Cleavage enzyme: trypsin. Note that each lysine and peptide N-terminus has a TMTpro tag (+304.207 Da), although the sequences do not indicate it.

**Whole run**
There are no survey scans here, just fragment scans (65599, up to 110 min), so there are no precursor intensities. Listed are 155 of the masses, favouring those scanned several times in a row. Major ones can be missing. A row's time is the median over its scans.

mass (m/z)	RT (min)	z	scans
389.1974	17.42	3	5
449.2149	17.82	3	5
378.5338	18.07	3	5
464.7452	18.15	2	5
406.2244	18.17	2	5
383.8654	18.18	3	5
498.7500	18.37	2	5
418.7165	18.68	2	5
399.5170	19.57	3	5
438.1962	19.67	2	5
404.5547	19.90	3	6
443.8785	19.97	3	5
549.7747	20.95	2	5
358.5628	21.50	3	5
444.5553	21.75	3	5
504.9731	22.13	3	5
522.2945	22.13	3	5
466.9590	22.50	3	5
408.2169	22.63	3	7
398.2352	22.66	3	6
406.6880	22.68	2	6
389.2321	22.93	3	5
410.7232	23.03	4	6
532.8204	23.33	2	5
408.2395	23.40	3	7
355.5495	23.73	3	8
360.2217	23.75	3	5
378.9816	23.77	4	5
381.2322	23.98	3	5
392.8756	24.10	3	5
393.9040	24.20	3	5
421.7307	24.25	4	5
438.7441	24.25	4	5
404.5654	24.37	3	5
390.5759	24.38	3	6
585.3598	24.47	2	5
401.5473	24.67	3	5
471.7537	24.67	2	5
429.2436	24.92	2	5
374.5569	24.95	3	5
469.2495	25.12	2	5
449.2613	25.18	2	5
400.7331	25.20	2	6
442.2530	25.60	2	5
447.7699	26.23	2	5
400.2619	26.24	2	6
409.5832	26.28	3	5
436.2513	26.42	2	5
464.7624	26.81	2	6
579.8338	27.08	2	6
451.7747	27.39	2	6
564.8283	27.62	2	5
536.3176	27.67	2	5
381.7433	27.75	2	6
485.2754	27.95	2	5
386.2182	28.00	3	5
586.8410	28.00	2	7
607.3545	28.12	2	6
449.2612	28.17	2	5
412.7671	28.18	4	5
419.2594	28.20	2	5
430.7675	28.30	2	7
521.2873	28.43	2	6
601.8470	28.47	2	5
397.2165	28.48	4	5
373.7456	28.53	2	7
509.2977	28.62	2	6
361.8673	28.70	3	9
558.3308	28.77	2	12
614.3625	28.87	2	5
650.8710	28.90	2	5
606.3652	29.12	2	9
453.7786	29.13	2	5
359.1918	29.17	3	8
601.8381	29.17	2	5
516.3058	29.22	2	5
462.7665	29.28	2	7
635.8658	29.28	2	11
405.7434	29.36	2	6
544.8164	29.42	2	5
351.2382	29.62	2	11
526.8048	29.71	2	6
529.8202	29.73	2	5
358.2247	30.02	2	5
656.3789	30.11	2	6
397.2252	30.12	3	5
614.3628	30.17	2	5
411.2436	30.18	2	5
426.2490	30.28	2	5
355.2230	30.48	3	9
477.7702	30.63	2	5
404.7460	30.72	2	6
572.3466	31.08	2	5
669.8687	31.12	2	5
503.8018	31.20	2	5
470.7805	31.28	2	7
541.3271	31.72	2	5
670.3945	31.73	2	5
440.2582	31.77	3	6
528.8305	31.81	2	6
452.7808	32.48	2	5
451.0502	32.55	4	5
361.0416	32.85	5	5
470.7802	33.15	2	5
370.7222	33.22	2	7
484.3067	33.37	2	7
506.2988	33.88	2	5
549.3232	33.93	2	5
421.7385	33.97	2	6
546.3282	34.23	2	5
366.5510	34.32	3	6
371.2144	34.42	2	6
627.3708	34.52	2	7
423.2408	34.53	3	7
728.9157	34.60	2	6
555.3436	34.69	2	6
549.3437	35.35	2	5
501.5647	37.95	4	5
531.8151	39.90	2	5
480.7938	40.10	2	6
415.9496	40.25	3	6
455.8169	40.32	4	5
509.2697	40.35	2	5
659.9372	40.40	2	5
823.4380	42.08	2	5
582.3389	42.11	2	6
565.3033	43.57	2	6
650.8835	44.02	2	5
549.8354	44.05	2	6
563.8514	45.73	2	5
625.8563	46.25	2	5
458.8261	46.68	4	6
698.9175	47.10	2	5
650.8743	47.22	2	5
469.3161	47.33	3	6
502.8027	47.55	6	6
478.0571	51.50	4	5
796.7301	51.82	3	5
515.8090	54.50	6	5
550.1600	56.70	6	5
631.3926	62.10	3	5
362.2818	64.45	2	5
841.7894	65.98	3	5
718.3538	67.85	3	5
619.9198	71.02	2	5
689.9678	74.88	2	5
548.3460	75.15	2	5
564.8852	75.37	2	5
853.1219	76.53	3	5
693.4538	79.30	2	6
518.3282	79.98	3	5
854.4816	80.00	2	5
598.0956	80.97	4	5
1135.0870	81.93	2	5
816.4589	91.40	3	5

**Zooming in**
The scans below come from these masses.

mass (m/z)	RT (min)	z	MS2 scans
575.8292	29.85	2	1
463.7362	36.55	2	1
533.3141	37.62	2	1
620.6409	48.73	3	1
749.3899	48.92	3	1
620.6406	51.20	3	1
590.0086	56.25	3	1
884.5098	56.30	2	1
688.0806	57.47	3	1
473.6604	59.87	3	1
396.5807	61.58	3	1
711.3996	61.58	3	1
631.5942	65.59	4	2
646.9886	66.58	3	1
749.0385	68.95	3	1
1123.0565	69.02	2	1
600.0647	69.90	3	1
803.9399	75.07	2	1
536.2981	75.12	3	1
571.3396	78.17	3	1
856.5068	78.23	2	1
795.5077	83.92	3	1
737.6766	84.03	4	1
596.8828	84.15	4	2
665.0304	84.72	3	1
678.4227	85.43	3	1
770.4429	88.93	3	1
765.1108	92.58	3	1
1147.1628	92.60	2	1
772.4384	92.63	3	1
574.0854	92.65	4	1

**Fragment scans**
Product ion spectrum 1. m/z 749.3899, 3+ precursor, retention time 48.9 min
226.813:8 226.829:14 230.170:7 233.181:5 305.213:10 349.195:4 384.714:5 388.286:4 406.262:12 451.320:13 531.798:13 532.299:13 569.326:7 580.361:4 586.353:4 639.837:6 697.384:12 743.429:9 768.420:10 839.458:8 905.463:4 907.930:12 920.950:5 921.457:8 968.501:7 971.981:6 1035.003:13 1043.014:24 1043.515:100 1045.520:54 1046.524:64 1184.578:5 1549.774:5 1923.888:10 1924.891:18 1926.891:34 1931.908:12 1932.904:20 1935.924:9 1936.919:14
Ranked matches:
#1 TYQAAESEYRYEK | confident
Fragment annotation: 532.30 is y5(2+) iso1, 531.80 is y5(2+), 451.32 is y1, 406.26 is b1, 697.38 is b3, 305.21 is intact tag, 768.42 is b4, 743.43 is y3, 839.46 is b5, 921.46 is y12(2+) iso1, 569.33 is b2, 968.50 is b6, 639.84 is y7(2+), 920.95 is y12(2+), 1549.77 is y10, 1184.58 is b8, 580.36 is y2

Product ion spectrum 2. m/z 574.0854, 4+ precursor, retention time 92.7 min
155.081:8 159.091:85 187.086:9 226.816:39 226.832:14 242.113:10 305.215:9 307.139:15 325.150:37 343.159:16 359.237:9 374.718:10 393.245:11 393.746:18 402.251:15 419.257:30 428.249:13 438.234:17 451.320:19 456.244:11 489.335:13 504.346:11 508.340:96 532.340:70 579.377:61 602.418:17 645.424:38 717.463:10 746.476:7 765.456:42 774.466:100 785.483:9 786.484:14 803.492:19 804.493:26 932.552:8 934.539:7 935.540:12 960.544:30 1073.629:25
Ranked matches:
#1 NLIEWLPGSTIWAGK | confident
Fragment annotation: 774.47 is b4, 508.34 is y2, 159.09 is imm(W), 532.34 is b2, 579.38 is y3, 765.46 is y4, 645.42 is b3, 419.26 is b1, 960.54 is b5, 1073.63 is b6, 451.32 is y1, 343.16 is int. PGST, 504.35 is a2, 456.24 is int. PGSTI, 374.72 is y4-17(2+), 242.11 is int. PGS, 305.22 is intact tag, 155.08 is int. PG, 932.55 is a5, 746.48 is a4

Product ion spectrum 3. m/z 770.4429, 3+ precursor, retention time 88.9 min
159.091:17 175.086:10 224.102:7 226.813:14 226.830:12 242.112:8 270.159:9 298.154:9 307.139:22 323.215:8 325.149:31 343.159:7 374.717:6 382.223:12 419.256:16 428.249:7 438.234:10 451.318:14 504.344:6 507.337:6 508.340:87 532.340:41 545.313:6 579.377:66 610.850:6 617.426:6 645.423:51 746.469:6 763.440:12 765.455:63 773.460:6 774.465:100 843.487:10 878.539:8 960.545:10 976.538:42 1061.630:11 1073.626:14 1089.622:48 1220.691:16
Compared with scan 2, this peptide measures about 15.99 Da heavier. Shared peaks include scan 2's b1, b2, b3, b4, y1, y2, y3 and y4. Shifted by that mass: scan 2's b5 to 976.54, b6 to 1089.62.
Ranked matches:
#1 NLIEW(+15.99)LPGSTIWAGK | leaning
Fragment annotation: 774.47 is b4, 508.34 is y2, 579.38 is y3, 765.46 is y4, 645.42 is b3, 1089.62 is b6, 976.54 is b5, 532.34 is b2, 159.09 is imm(W), 1220.69 is y9, 419.26 is b1, 451.32 is y1, 1061.63 is a6, 242.11 is int. PGS, 878.54 is y5, 224.10 is int. PGS-18, 343.16 is int. PGST, 746.47 is a4, 610.85 is y9(2+), 504.34 is a2, 374.72 is y4-17(2+), 617.43 is a3

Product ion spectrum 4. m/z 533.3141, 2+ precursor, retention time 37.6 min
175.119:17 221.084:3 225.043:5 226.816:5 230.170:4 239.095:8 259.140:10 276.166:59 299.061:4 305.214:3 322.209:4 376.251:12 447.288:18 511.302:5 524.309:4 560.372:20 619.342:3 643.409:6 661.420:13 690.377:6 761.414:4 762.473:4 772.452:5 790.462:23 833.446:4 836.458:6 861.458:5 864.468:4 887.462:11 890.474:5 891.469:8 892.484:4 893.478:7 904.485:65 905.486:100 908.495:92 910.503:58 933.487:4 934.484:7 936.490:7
Ranked matches:
#1 AALTETR | confident
Fragment annotation: 276.17 is y2, 790.46 is b5, 560.37 is b3, 447.29 is b2, 175.12 is y1, 661.42 is b4, 376.25 is b1, 259.14 is y2-17, 643.41 is b4-18, 690.38 is y6, 772.45 is b5-18, 524.31 is precursor-18(2+), 619.34 is y5, 305.21 is intact tag

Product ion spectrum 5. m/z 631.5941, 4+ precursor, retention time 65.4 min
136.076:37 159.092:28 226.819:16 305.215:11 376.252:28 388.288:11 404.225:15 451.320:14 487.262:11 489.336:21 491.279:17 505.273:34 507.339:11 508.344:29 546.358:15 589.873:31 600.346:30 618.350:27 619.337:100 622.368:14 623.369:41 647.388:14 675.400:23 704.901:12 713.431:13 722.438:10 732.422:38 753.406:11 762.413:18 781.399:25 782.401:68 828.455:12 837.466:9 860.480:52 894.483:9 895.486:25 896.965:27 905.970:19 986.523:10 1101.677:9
Ranked matches: not identified

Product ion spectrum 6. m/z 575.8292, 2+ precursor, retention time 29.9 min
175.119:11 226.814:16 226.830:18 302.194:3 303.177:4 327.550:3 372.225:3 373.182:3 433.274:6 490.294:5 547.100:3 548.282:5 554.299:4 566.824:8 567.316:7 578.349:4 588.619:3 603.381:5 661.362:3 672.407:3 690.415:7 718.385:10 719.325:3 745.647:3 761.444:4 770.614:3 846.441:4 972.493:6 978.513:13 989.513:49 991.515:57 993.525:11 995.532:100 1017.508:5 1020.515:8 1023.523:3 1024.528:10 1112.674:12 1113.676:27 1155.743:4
Ranked matches:
#1 QGISASGAR | tentative
#2 QGLSASGAR | tentative
Fragment annotation for the leading candidate: 175.12 is y1, 718.39 is y8, 566.82 is precursor-18(2+), 690.42 is b4, 567.32 is precursor-17(2+), 433.27 is b1, 603.38 is b3, 490.29 is b2, 548.28 is y6, 761.44 is b5, 303.18 is y3, 672.41 is b4-18, 373.18 is y4-17, 661.36 is y7

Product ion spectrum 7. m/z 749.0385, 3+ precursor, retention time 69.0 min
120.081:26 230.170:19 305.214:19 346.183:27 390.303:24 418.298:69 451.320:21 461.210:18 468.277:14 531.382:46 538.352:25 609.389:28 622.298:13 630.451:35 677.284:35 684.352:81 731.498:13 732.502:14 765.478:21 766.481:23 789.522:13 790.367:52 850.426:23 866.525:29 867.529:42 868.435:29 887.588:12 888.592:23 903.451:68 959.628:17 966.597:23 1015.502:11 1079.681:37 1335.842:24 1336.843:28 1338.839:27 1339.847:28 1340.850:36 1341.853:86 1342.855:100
Ranked matches:
#1 YSEPSFNNVIITDDNGR | confident
Fragment annotation: 684.35 is b3, 903.45 is y8, 790.37 is y7, 677.28 is y6, 868.44 is b5, 346.18 is y3, 120.08 is imm(F), 850.43 is b5-18, 305.21 is intact tag, 461.21 is y4, 468.28 is b1, 1015.50 is b6
Further peaks fit a co-eluting peptide: ILVTGVASK/2 at m/z 748.49, with 451.32 is y1, 531.38 is b2, 538.35 is y2, 609.39 is y3, 630.45 is b3, 731.50 is b4, 765.48 is y5, 866.53 is y6, 887.59 is b6

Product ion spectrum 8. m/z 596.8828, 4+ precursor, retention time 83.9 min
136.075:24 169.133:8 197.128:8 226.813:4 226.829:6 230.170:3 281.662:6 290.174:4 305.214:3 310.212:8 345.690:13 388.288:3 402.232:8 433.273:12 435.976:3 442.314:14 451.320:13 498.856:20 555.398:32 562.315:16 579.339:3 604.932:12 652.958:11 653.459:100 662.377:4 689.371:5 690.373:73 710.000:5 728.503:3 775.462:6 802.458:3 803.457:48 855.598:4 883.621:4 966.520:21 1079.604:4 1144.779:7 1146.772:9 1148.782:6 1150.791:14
Ranked matches:
#1 GAEQIYIPVLIKK | confident
Fragment annotation: 653.46 is y6(2+), 690.37 is b4, 803.46 is b5, 555.40 is y4(2+), 136.08 is imm(Y), 966.52 is b6, 498.86 is y3(2+), 562.32 is b3, 442.31 is y2(2+), 451.32 is y1, 433.27 is b2, 604.93 is y5(2+), 197.13 is int. PV, 310.21 is int. IPV, 169.13 is int. PV-28, 775.46 is a5, 710.00 is y7(2+), 883.62 is y2, 855.60 is int. PVLIK, 1079.60 is b7, 662.38 is a4, 305.21 is intact tag, 435.98 is y6(3+)

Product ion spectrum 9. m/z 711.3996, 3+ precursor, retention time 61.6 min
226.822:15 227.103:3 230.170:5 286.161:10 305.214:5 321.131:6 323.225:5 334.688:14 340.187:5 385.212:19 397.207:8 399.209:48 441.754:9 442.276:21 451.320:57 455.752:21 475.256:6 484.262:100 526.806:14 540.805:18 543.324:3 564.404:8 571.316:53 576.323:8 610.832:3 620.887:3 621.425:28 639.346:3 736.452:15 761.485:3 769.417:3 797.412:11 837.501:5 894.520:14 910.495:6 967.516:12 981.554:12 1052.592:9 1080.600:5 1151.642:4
Ranked matches:
#1 HEPELGLASGTDGLK | confident
Fragment annotation: 484.26 is b6(2+), 451.32 is y1, 571.32 is b2, 399.21 is b4(2+), 621.43 is y3, 455.75 is b5(2+), 442.28 is b1, 540.81 is b7(2+), 736.45 is y4, 334.69 is b3(2+), 894.52 is y6, 981.55 is y7, 967.52 is b6, 797.41 is b4, 286.16 is b2(2+), 1052.59 is y8, 397.21 is int. PELG, 564.40 is y2, 576.32 is b8(2+), 475.26 is b6-18(2+), 910.50 is b5, 837.50 is y5, 305.21 is intact tag, 1080.60 is b7, 340.19 is int. PEL, 1151.64 is b8, 769.42 is a4, 227.10 is int. EP, 543.32 is a2, 610.83 is b9-18(2+), 639.35 is b10-18(2+)

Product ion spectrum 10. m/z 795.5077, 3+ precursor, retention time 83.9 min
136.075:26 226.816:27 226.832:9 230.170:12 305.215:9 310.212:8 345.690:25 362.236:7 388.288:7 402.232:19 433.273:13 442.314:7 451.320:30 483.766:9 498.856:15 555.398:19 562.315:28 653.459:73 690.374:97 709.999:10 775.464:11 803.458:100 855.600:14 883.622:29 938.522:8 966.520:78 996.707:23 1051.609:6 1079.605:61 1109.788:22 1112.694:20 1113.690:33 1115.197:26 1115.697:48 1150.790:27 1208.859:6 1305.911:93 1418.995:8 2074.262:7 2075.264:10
Same neutral mass as scan 8, in a different charge state and at about the same time. Shared peaks include scan 8's b7, y1, y2, y2(2+), y3(2+), y4(2+), y6(2+) and y7(2+).
Ranked matches:
#1 GAEQIYIPVLIKK | confident
Fragment annotation: 803.46 is b5, 690.37 is b4, 1305.91 is y6, 966.52 is b6, 653.46 is y6(2+), 1079.61 is b7, 451.32 is y1, 883.62 is y2, 562.32 is b3, 136.08 is imm(Y), 996.71 is y3, 1109.79 is y4, 555.40 is y4(2+), 498.86 is y3(2+), 855.60 is int. PVLIK, 433.27 is b2, 775.46 is a5, 710.00 is y7(2+), 305.22 is intact tag, 310.21 is int. IPV, 938.52 is a6, 1419.00 is y7, 362.24 is b1, 442.31 is y2(2+), 1208.86 is y5, 1051.61 is a7

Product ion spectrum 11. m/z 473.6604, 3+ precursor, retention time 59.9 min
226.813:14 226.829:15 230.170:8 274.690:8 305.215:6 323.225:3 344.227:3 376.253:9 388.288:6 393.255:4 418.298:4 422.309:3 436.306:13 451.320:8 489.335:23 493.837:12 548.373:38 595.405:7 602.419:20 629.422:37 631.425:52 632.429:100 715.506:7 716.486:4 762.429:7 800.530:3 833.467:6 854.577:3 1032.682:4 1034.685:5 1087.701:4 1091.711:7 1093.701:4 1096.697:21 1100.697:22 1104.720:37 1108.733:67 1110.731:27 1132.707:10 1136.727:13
Ranked matches:
#1 ALILRPK | confident
Fragment annotation: 548.37 is y2, 489.34 is b2, 602.42 is b3, 436.31 is b5(2+), 376.25 is b1, 451.32 is y1, 274.69 is y2(2+), 715.51 is b4, 305.22 is intact tag, 344.23 is y3-17(2+), 800.53 is y4-17, 854.58 is b5-17

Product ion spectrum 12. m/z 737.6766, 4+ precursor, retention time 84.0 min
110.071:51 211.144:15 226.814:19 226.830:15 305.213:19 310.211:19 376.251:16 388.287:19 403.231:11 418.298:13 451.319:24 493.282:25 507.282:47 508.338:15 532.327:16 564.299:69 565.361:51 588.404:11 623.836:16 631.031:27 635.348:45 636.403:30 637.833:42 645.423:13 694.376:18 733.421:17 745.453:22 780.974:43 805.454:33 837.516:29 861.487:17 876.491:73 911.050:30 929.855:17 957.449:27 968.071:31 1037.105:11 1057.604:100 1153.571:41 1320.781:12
Ranked matches:
#1 AMQLGAHNFIAKPVTVEMILR | confident
Fragment annotation: 1057.60 is y9, 876.49 is b6, 564.30 is b8(2+), 110.07 is imm(H), 635.35 is b3, 780.97 is y11(2+), 637.83 is b9(2+), 805.45 is b5, 968.07 is y14(2+), 911.05 is y13(2+), 837.52 is y12(2+), 631.03 is b12(3+), 745.45 is y10(2+), 305.21 is intact tag, 694.38 is b10(2+), 733.42 is precursor-17(4+), 861.49 is y7, 532.33 is y4, 376.25 is b1

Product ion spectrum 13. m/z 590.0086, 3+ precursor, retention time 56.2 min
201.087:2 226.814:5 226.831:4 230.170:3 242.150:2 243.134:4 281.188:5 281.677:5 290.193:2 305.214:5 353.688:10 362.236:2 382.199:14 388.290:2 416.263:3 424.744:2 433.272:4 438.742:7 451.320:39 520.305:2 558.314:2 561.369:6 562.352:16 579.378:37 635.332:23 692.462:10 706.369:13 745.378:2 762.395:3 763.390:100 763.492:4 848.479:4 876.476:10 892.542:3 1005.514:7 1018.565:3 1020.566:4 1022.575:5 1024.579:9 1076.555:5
Ranked matches:
#1 GASDAGIEAIQK | confident
Fragment annotation: 763.39 is b6, 451.32 is y1, 579.38 is y2, 635.33 is b4, 562.35 is y2-17, 706.37 is b5, 692.46 is y3, 876.48 is b7, 1005.51 is b8, 561.37 is y2-18, 305.21 is intact tag, 1076.56 is b9, 281.68 is y2-17(2+), 433.27 is b2, 848.48 is a7, 243.13 is int. IE, 892.54 is y5, 362.24 is b1, 201.09 is int. EA, 290.19 is y2(2+), 745.38 is b6-18, 520.31 is b3, 242.15 is int. IQ

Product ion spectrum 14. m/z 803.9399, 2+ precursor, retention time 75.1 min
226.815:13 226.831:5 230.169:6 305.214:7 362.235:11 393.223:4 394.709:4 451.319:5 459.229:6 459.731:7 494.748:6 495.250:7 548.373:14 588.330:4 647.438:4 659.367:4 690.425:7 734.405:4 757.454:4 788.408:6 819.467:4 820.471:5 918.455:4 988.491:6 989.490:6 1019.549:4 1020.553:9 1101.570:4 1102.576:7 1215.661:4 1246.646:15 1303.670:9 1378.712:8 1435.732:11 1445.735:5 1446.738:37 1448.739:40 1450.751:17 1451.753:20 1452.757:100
Ranked matches:
#1 GPEAEEALIAFR | fairly confident
Fragment annotation: 362.24 is b1, 690.43 is y6, 305.21 is intact tag, 989.49 is b7 iso1, 988.49 is b7, 788.41 is b5, 1019.55 is y9, 819.47 is y7, 659.37 is b4, 588.33 is b3, 393.22 is y3, 1101.57 is b8

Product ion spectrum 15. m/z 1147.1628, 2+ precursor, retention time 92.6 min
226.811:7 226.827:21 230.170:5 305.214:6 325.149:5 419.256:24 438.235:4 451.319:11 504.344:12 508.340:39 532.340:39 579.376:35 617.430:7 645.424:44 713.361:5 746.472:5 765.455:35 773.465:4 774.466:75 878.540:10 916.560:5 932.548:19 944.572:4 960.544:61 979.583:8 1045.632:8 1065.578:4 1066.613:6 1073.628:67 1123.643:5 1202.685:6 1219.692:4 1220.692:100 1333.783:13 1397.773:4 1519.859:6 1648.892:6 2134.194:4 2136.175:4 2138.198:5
The same neutral mass as scan 2, at another charge and at about the same time. Recurring here: scan 2's b3, b4, b5, b6, y1, y2, y3 and y4.
Ranked matches:
#1 NLIEWLPGSTIWAGK | confident
Fragment annotation: 1220.69 is y9, 774.47 is b4, 1073.63 is b6, 960.54 is b5, 645.42 is b3, 532.34 is b2, 508.34 is y2, 579.38 is y3, 765.46 is y4, 419.26 is b1, 932.55 is a5, 1333.78 is y10, 504.34 is a2, 451.32 is y1, 878.54 is y5, 1045.63 is a6, 979.58 is y6, 617.43 is a3, 1648.89 is y12, 1519.86 is y11, 1066.61 is y7, 305.21 is intact tag, 1202.69 is y9-18, 746.47 is a4, 1123.64 is y8, 1397.77 is b10-18

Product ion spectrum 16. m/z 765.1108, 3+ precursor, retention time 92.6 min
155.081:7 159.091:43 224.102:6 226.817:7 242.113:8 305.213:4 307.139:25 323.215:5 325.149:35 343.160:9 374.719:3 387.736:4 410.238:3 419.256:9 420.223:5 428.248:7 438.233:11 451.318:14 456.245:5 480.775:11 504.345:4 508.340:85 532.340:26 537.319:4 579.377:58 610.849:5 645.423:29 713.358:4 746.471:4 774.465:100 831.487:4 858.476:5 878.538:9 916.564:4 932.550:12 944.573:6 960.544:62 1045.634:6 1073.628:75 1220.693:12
Same neutral mass as scan 15, in a different charge state and at about the same time. The peaks in common include that scan's b4, b5, b6, y1, y2, y3, y5 and y9.
Ranked matches:
#1 NLIEWLPGSTIWAGK | confident
Fragment annotation: 774.47 is b4, 508.34 is y2, 1073.63 is b6, 960.54 is b5, 579.38 is y3, 159.09 is imm(W), 645.42 is b3, 532.34 is b2, 451.32 is y1, 1220.69 is y9, 932.55 is a5, 419.26 is b1, 343.16 is int. PGST, 878.54 is y5, 242.11 is int. PGS, 155.08 is int. PG, 224.10 is int. PGS-18, 1045.63 is a6, 610.85 is y9(2+), 456.25 is int. PGSTI, 305.21 is intact tag, 746.47 is a4, 504.35 is a2, 374.72 is y4-17(2+)

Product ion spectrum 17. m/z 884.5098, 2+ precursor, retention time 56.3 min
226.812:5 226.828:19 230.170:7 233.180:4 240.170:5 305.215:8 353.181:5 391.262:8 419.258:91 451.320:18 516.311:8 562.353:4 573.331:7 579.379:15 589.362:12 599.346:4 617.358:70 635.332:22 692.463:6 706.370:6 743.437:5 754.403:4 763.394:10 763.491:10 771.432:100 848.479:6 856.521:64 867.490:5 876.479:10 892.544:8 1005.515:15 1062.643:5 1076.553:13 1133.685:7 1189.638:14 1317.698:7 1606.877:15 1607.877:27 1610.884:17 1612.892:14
The same neutral mass as scan 13, in a different charge state and at about the same time. Shared peaks include that scan's b6, b7, b8, b9, y1, y2, y3 and y5.
Ranked matches:
#1 GASDAGIEAIQK | confident
Fragment annotation: 635.33 is b4, 451.32 is y1, 1005.52 is b8, 579.38 is y2, 1189.64 is b10, 1076.55 is b9, 763.39 is b6, 876.48 is b7, 305.22 is intact tag, 892.54 is y5, 1133.69 is y8, 1317.70 is b11, 706.37 is b5, 692.46 is y3, 848.48 is a7, 1062.64 is y7, 562.35 is y2-17

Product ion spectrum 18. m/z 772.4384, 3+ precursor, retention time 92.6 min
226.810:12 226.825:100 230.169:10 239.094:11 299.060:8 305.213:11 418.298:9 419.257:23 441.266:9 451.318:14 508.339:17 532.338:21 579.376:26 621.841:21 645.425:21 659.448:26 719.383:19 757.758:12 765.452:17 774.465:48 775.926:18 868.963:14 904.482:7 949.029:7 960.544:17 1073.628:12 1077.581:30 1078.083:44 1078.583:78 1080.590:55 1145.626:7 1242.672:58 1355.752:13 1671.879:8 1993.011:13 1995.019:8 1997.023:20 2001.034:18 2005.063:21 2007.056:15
Ranked matches: unidentified

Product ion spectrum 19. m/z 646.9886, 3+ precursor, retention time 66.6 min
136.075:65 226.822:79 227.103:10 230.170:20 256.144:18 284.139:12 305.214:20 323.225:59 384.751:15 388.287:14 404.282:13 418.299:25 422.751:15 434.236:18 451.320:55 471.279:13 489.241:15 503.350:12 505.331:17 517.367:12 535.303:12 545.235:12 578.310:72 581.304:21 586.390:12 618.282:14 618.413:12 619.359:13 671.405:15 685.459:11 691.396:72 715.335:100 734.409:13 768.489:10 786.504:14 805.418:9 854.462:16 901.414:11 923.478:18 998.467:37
Ranked matches:
#1 TGDLYSPWPEEANR | confident
Fragment annotation: 715.34 is y6, 578.31 is b3, 691.40 is b4, 136.08 is imm(Y), 998.47 is y8, 305.21 is intact tag, 923.48 is b6-18, 256.14 is int. PW-28, 854.46 is b5, 489.24 is y4, 618.28 is y5, 284.14 is int. PW, 901.41 is y7, 227.10 is int. PE

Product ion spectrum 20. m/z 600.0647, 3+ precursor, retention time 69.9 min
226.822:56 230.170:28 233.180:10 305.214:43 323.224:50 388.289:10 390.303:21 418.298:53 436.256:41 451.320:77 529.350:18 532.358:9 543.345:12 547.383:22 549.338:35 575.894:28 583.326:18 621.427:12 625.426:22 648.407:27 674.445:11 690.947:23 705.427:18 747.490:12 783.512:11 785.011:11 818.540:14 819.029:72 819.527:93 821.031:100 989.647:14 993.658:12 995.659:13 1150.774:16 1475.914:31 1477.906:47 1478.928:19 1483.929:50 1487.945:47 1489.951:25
Ranked matches:
#1 LMVGPLKK | confident
Fragment annotation: 451.32 is y1, 418.30 is b1, 305.21 is intact tag, 549.34 is b2, 575.89 is y5(2+), 648.41 is b3, 690.95 is y7(2+), 547.38 is y4(2+), 625.43 is y6(2+), 390.30 is a1, 705.43 is b4, 1150.77 is y5

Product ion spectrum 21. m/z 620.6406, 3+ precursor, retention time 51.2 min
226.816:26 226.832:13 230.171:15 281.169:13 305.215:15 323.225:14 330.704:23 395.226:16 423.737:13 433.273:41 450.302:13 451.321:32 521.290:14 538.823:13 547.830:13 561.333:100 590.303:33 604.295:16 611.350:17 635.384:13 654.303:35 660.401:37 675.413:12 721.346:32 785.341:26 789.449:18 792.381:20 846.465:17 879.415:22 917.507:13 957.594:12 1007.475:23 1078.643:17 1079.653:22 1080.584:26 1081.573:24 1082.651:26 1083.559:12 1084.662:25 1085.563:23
Ranked matches:
#1 QQVEGASAMGQM(+15.99)FR | fairly confident
Fragment annotation: 561.33 is b2, 433.27 is b1, 660.40 is b3, 654.30 is y5, 590.30 is y5-64, 721.35 is y6-64, 785.34 is y6, 1007.48 is y10-64, 879.42 is y8-64, 792.38 is y7-64, 789.45 is b4, 846.47 is b5, 305.22 is intact tag, 917.51 is b6

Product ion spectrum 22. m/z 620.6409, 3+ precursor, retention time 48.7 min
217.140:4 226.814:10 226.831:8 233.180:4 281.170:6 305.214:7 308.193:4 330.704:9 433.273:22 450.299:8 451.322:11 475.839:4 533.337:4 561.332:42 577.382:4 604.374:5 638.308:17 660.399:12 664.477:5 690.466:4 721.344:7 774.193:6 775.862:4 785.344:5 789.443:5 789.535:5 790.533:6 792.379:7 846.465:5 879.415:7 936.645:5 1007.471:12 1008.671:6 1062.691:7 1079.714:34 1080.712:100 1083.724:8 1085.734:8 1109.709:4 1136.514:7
The same precursor as scan 21, but 2 min earlier. A modification may sit on another residue here, which would move the fragments between the two sites. Recurring here: scan 21's b1, b2, b3, b4, b5 and y6.
Ranked matches:
#1 QQVEGASAM(+15.99)GQMFR | confident
Fragment annotation: 561.33 is b2, 433.27 is b1, 638.31 is y5, 660.40 is b3, 1007.47 is y10-64, 879.42 is y8-64, 305.21 is intact tag, 792.38 is y7-64, 721.34 is y6-64, 1136.51 is y11-64, 789.44 is b4, 846.47 is b5, 785.34 is y6, 533.34 is a2

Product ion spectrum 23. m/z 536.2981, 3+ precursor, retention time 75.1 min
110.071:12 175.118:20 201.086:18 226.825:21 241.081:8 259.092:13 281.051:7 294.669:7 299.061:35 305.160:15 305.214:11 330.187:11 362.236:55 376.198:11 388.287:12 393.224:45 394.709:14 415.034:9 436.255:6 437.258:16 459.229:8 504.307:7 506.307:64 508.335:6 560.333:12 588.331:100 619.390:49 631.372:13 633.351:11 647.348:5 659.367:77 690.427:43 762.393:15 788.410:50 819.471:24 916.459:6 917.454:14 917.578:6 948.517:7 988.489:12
Same neutral mass as scan 14, in a different charge state and at about the same time. The peaks in common include scan 14's b1, b3, b4, b5, b7, y3, y6 and y7.
Ranked matches:
#1 GPEAEEALIAFR | confident
Fragment annotation: 588.33 is b3, 659.37 is b4, 506.31 is y4, 362.24 is b1, 788.41 is b5, 619.39 is y5, 393.22 is y3, 690.43 is y6, 819.47 is y7, 175.12 is y1, 201.09 is int. EA, 305.16 is y2-17, 917.45 is b6, 259.09 is int. EE, 631.37 is a4, 560.33 is a3, 988.49 is b7, 376.20 is y3-17, 305.21 is intact tag, 241.08 is int. EE-18, 948.52 is y8

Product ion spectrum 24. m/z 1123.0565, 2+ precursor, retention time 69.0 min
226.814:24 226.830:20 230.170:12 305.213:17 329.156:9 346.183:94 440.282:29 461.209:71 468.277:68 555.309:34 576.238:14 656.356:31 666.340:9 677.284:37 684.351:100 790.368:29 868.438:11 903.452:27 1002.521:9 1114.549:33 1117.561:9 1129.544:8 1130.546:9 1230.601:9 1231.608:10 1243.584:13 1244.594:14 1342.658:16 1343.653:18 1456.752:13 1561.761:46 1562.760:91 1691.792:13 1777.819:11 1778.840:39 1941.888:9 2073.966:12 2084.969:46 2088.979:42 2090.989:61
Same neutral mass as scan 7, in a different charge state and at about the same time. Shared peaks include scan 7's b1, b3, b5, y3, y4, y6, y7 and y8.
Ranked matches:
#1 YSEPSFNNVIITDDNGR | confident
Fragment annotation: 684.35 is b3, 346.18 is y3, 461.21 is y4, 468.28 is b1, 1561.76 is y14, 677.28 is y6, 555.31 is b2, 1114.55 is precursor-17(2+), 656.36 is a3, 440.28 is a1, 790.37 is y7, 903.45 is y8, 1343.65 is b9 iso1, 305.21 is intact tag, 1342.66 is b9, 576.24 is y5, 1244.59 is b8 iso1, 1243.58 is b8, 868.44 is b5, 1777.82 is y16, 1231.61 is y11 iso1, 329.16 is y3-17, 666.34 is b3-18, 1130.55 is b7 iso1, 1002.52 is y9, 1230.60 is y11, 1129.54 is b7

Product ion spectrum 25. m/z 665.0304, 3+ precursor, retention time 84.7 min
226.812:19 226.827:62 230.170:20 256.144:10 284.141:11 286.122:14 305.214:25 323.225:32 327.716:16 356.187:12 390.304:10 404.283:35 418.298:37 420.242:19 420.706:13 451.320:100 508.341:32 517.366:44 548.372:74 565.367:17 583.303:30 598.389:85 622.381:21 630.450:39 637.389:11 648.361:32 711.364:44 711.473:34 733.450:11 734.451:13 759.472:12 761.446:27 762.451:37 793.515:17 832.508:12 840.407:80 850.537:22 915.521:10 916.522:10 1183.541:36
Ranked matches:
#1 DYQEIDDVLFK | confident
Fragment annotation: 451.32 is y1, 598.39 is y2, 840.41 is b4, 711.36 is b3, 1183.54 is b7, 711.47 is y3, 583.30 is b2, 305.21 is intact tag, 420.24 is b1, 793.52 is y4-17

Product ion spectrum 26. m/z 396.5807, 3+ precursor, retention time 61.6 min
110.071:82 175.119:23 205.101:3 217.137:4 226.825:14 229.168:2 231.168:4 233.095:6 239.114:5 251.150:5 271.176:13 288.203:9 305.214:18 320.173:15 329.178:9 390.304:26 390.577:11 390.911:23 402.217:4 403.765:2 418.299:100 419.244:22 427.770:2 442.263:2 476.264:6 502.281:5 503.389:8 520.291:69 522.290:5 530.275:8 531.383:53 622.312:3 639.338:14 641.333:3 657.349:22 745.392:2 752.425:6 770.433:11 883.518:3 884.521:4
Ranked matches:
#1 LLHTMLR | confident
Fragment annotation: 418.30 is b1, 110.07 is imm(H), 520.29 is y4, 531.38 is b2, 390.30 is a1, 175.12 is y1, 419.24 is y3, 657.35 is y5, 305.21 is intact tag, 320.17 is y5-18(2+), 639.34 is y5-18, 271.18 is y2-17, 770.43 is y6, 390.58 is precursor-18(3+), 329.18 is y5(2+), 288.20 is y2, 503.39 is a2, 752.43 is y6-18, 233.10 is int. TM, 239.11 is int. HT, 502.28 is y4-18, 251.15 is int. LH, 402.22 is y3-17, 205.10 is int. TM-28

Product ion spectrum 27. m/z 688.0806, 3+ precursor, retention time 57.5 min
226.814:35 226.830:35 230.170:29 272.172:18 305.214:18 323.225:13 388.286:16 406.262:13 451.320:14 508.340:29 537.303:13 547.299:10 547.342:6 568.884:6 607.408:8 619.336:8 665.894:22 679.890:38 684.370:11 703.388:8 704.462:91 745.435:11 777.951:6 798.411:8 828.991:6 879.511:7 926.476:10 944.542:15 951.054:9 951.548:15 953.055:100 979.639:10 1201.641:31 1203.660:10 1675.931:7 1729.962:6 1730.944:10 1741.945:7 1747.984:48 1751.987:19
Ranked matches:
#1 TMFNQKPVGK | confident
Fragment annotation: 704.46 is y4, 679.89 is b6(2+), 508.34 is y2, 305.21 is intact tag, 451.32 is y1, 537.30 is b2, 406.26 is b1, 684.37 is b3, 926.48 is b5, 607.41 is y3, 798.41 is b4, 777.95 is b8(2+), 828.99 is y9(2+), 568.88 is y5(2+)

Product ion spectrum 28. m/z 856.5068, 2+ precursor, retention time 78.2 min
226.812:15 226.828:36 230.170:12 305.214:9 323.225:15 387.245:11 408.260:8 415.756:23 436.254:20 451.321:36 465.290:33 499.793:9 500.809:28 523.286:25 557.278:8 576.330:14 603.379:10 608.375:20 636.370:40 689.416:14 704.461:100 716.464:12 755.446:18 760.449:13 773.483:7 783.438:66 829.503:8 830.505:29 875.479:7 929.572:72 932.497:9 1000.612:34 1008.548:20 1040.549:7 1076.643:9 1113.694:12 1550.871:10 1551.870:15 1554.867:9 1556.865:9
Ranked matches:
#1 MSLFPQPGVK | confident
Fragment annotation: 704.46 is y4, 929.57 is y6, 783.44 is b4, 636.37 is b3, 451.32 is y1, 465.29 is y6(2+), 523.29 is b2, 608.38 is a3, 1008.55 is b6, 436.25 is b1, 755.45 is a4, 305.21 is intact tag, 1076.64 is y7, 408.26 is a1

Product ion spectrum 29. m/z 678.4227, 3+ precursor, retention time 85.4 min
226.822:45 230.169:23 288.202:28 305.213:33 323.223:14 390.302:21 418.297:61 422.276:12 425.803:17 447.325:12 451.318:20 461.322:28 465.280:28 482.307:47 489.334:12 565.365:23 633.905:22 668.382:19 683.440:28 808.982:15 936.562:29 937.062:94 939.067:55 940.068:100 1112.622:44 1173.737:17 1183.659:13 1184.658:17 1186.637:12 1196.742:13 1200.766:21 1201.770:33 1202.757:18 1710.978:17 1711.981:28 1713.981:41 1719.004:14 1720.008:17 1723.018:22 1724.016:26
Ranked matches:
#1 LKAPFTVWPPLR | confident
Fragment annotation: 418.30 is b1, 482.31 is y4, 1112.62 is y9, 305.21 is intact tag, 465.28 is y4-17, 288.20 is y2, 461.32 is b3(2+), 683.44 is b7(2+), 633.91 is b6(2+), 390.30 is a1, 668.38 is y5, 425.80 is b2(2+), 1184.66 is y10 iso1, 1183.66 is y10

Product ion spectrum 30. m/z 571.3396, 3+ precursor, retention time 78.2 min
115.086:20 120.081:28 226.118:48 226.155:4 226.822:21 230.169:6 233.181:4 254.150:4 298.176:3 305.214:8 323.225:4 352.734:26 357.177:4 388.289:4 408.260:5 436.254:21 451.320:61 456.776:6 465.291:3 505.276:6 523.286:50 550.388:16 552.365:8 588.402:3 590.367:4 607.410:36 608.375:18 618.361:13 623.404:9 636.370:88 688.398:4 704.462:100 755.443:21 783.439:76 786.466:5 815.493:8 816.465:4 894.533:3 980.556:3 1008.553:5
The same neutral mass as scan 28, at another charge and at about the same time. Shared peaks include scan 28's b1, b2, b3, b4, b6, y1, y4 and y6(2+).
Ranked matches:
#1 MSLFPQPGVK | confident
Fragment annotation: 704.46 is y4, 636.37 is b3, 783.44 is b4, 451.32 is y1, 523.29 is b2, 226.12 is int. PQ, 607.41 is y3, 120.08 is imm(F), 352.73 is y4(2+), 436.25 is b1, 755.44 is a4, 608.38 is a3, 550.39 is y2, 618.36 is b3-18, 305.21 is intact tag, 815.49 is y5-17, 505.28 is b2-18, 456.78 is y6-17(2+), 1008.55 is b6, 408.26 is a1, 254.15 is int. PGV, 980.56 is a6, 465.29 is y6(2+)

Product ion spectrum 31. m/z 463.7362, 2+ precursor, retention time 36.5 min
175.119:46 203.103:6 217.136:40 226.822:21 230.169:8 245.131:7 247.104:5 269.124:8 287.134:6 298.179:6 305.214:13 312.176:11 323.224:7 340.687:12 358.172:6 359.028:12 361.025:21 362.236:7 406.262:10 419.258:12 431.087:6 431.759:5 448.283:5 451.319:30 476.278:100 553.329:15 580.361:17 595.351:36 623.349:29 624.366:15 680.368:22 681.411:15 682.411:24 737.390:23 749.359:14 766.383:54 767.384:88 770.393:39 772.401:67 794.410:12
Ranked matches:
#1 GGGFGGGN | confident
Fragment annotation: 476.28 is b3, 595.35 is a4, 623.35 is b4, 737.39 is b6, 680.37 is b5, 305.21 is intact tag, 794.41 is b7, 419.26 is b2, 362.24 is b1, 247.10 is y3, 448.28 is a3

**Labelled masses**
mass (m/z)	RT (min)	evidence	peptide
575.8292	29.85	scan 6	QGISASGAR (I or L uncertain)
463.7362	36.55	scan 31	GGGFGGGN
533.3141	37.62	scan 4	AALTETR
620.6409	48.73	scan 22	QQVEGASAM(+15.99)GQMFR
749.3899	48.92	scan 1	TYQAAESEYRYEK
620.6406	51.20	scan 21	QQVEGASAMGQM(+15.99)FR
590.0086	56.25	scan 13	GASDAGIEAIQK
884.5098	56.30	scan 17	GASDAGIEAIQK
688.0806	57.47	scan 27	TMFNQKPVGK
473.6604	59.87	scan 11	ALILRPK
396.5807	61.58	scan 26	LLHTMLR
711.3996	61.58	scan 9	HEPELGLASGTDGLK
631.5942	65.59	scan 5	unknown
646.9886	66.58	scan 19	TGDLYSPWPEEANR
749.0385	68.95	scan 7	YSEPSFNNVIITDDNGR
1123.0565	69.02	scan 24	YSEPSFNNVIITDDNGR
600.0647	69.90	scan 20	LMVGPLKK
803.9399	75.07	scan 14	GPEAEEALIAFR
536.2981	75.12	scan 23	GPEAEEALIAFR
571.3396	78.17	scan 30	MSLFPQPGVK
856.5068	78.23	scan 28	MSLFPQPGVK
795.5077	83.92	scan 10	GAEQIYIPVLIKK
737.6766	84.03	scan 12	AMQLGAHNFIAKPVTVEMILR
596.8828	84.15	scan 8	GAEQIYIPVLIKK
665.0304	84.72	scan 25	DYQEIDDVLFK
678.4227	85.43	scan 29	LKAPFTVWPPLR
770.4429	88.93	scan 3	NLIEW(+15.99)LPGSTIWAGK (uncertain)
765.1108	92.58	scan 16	NLIEWLPGSTIWAGK
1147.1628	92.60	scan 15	NLIEWLPGSTIWAGK
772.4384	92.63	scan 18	unknown
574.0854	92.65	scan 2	NLIEWLPGSTIWAGK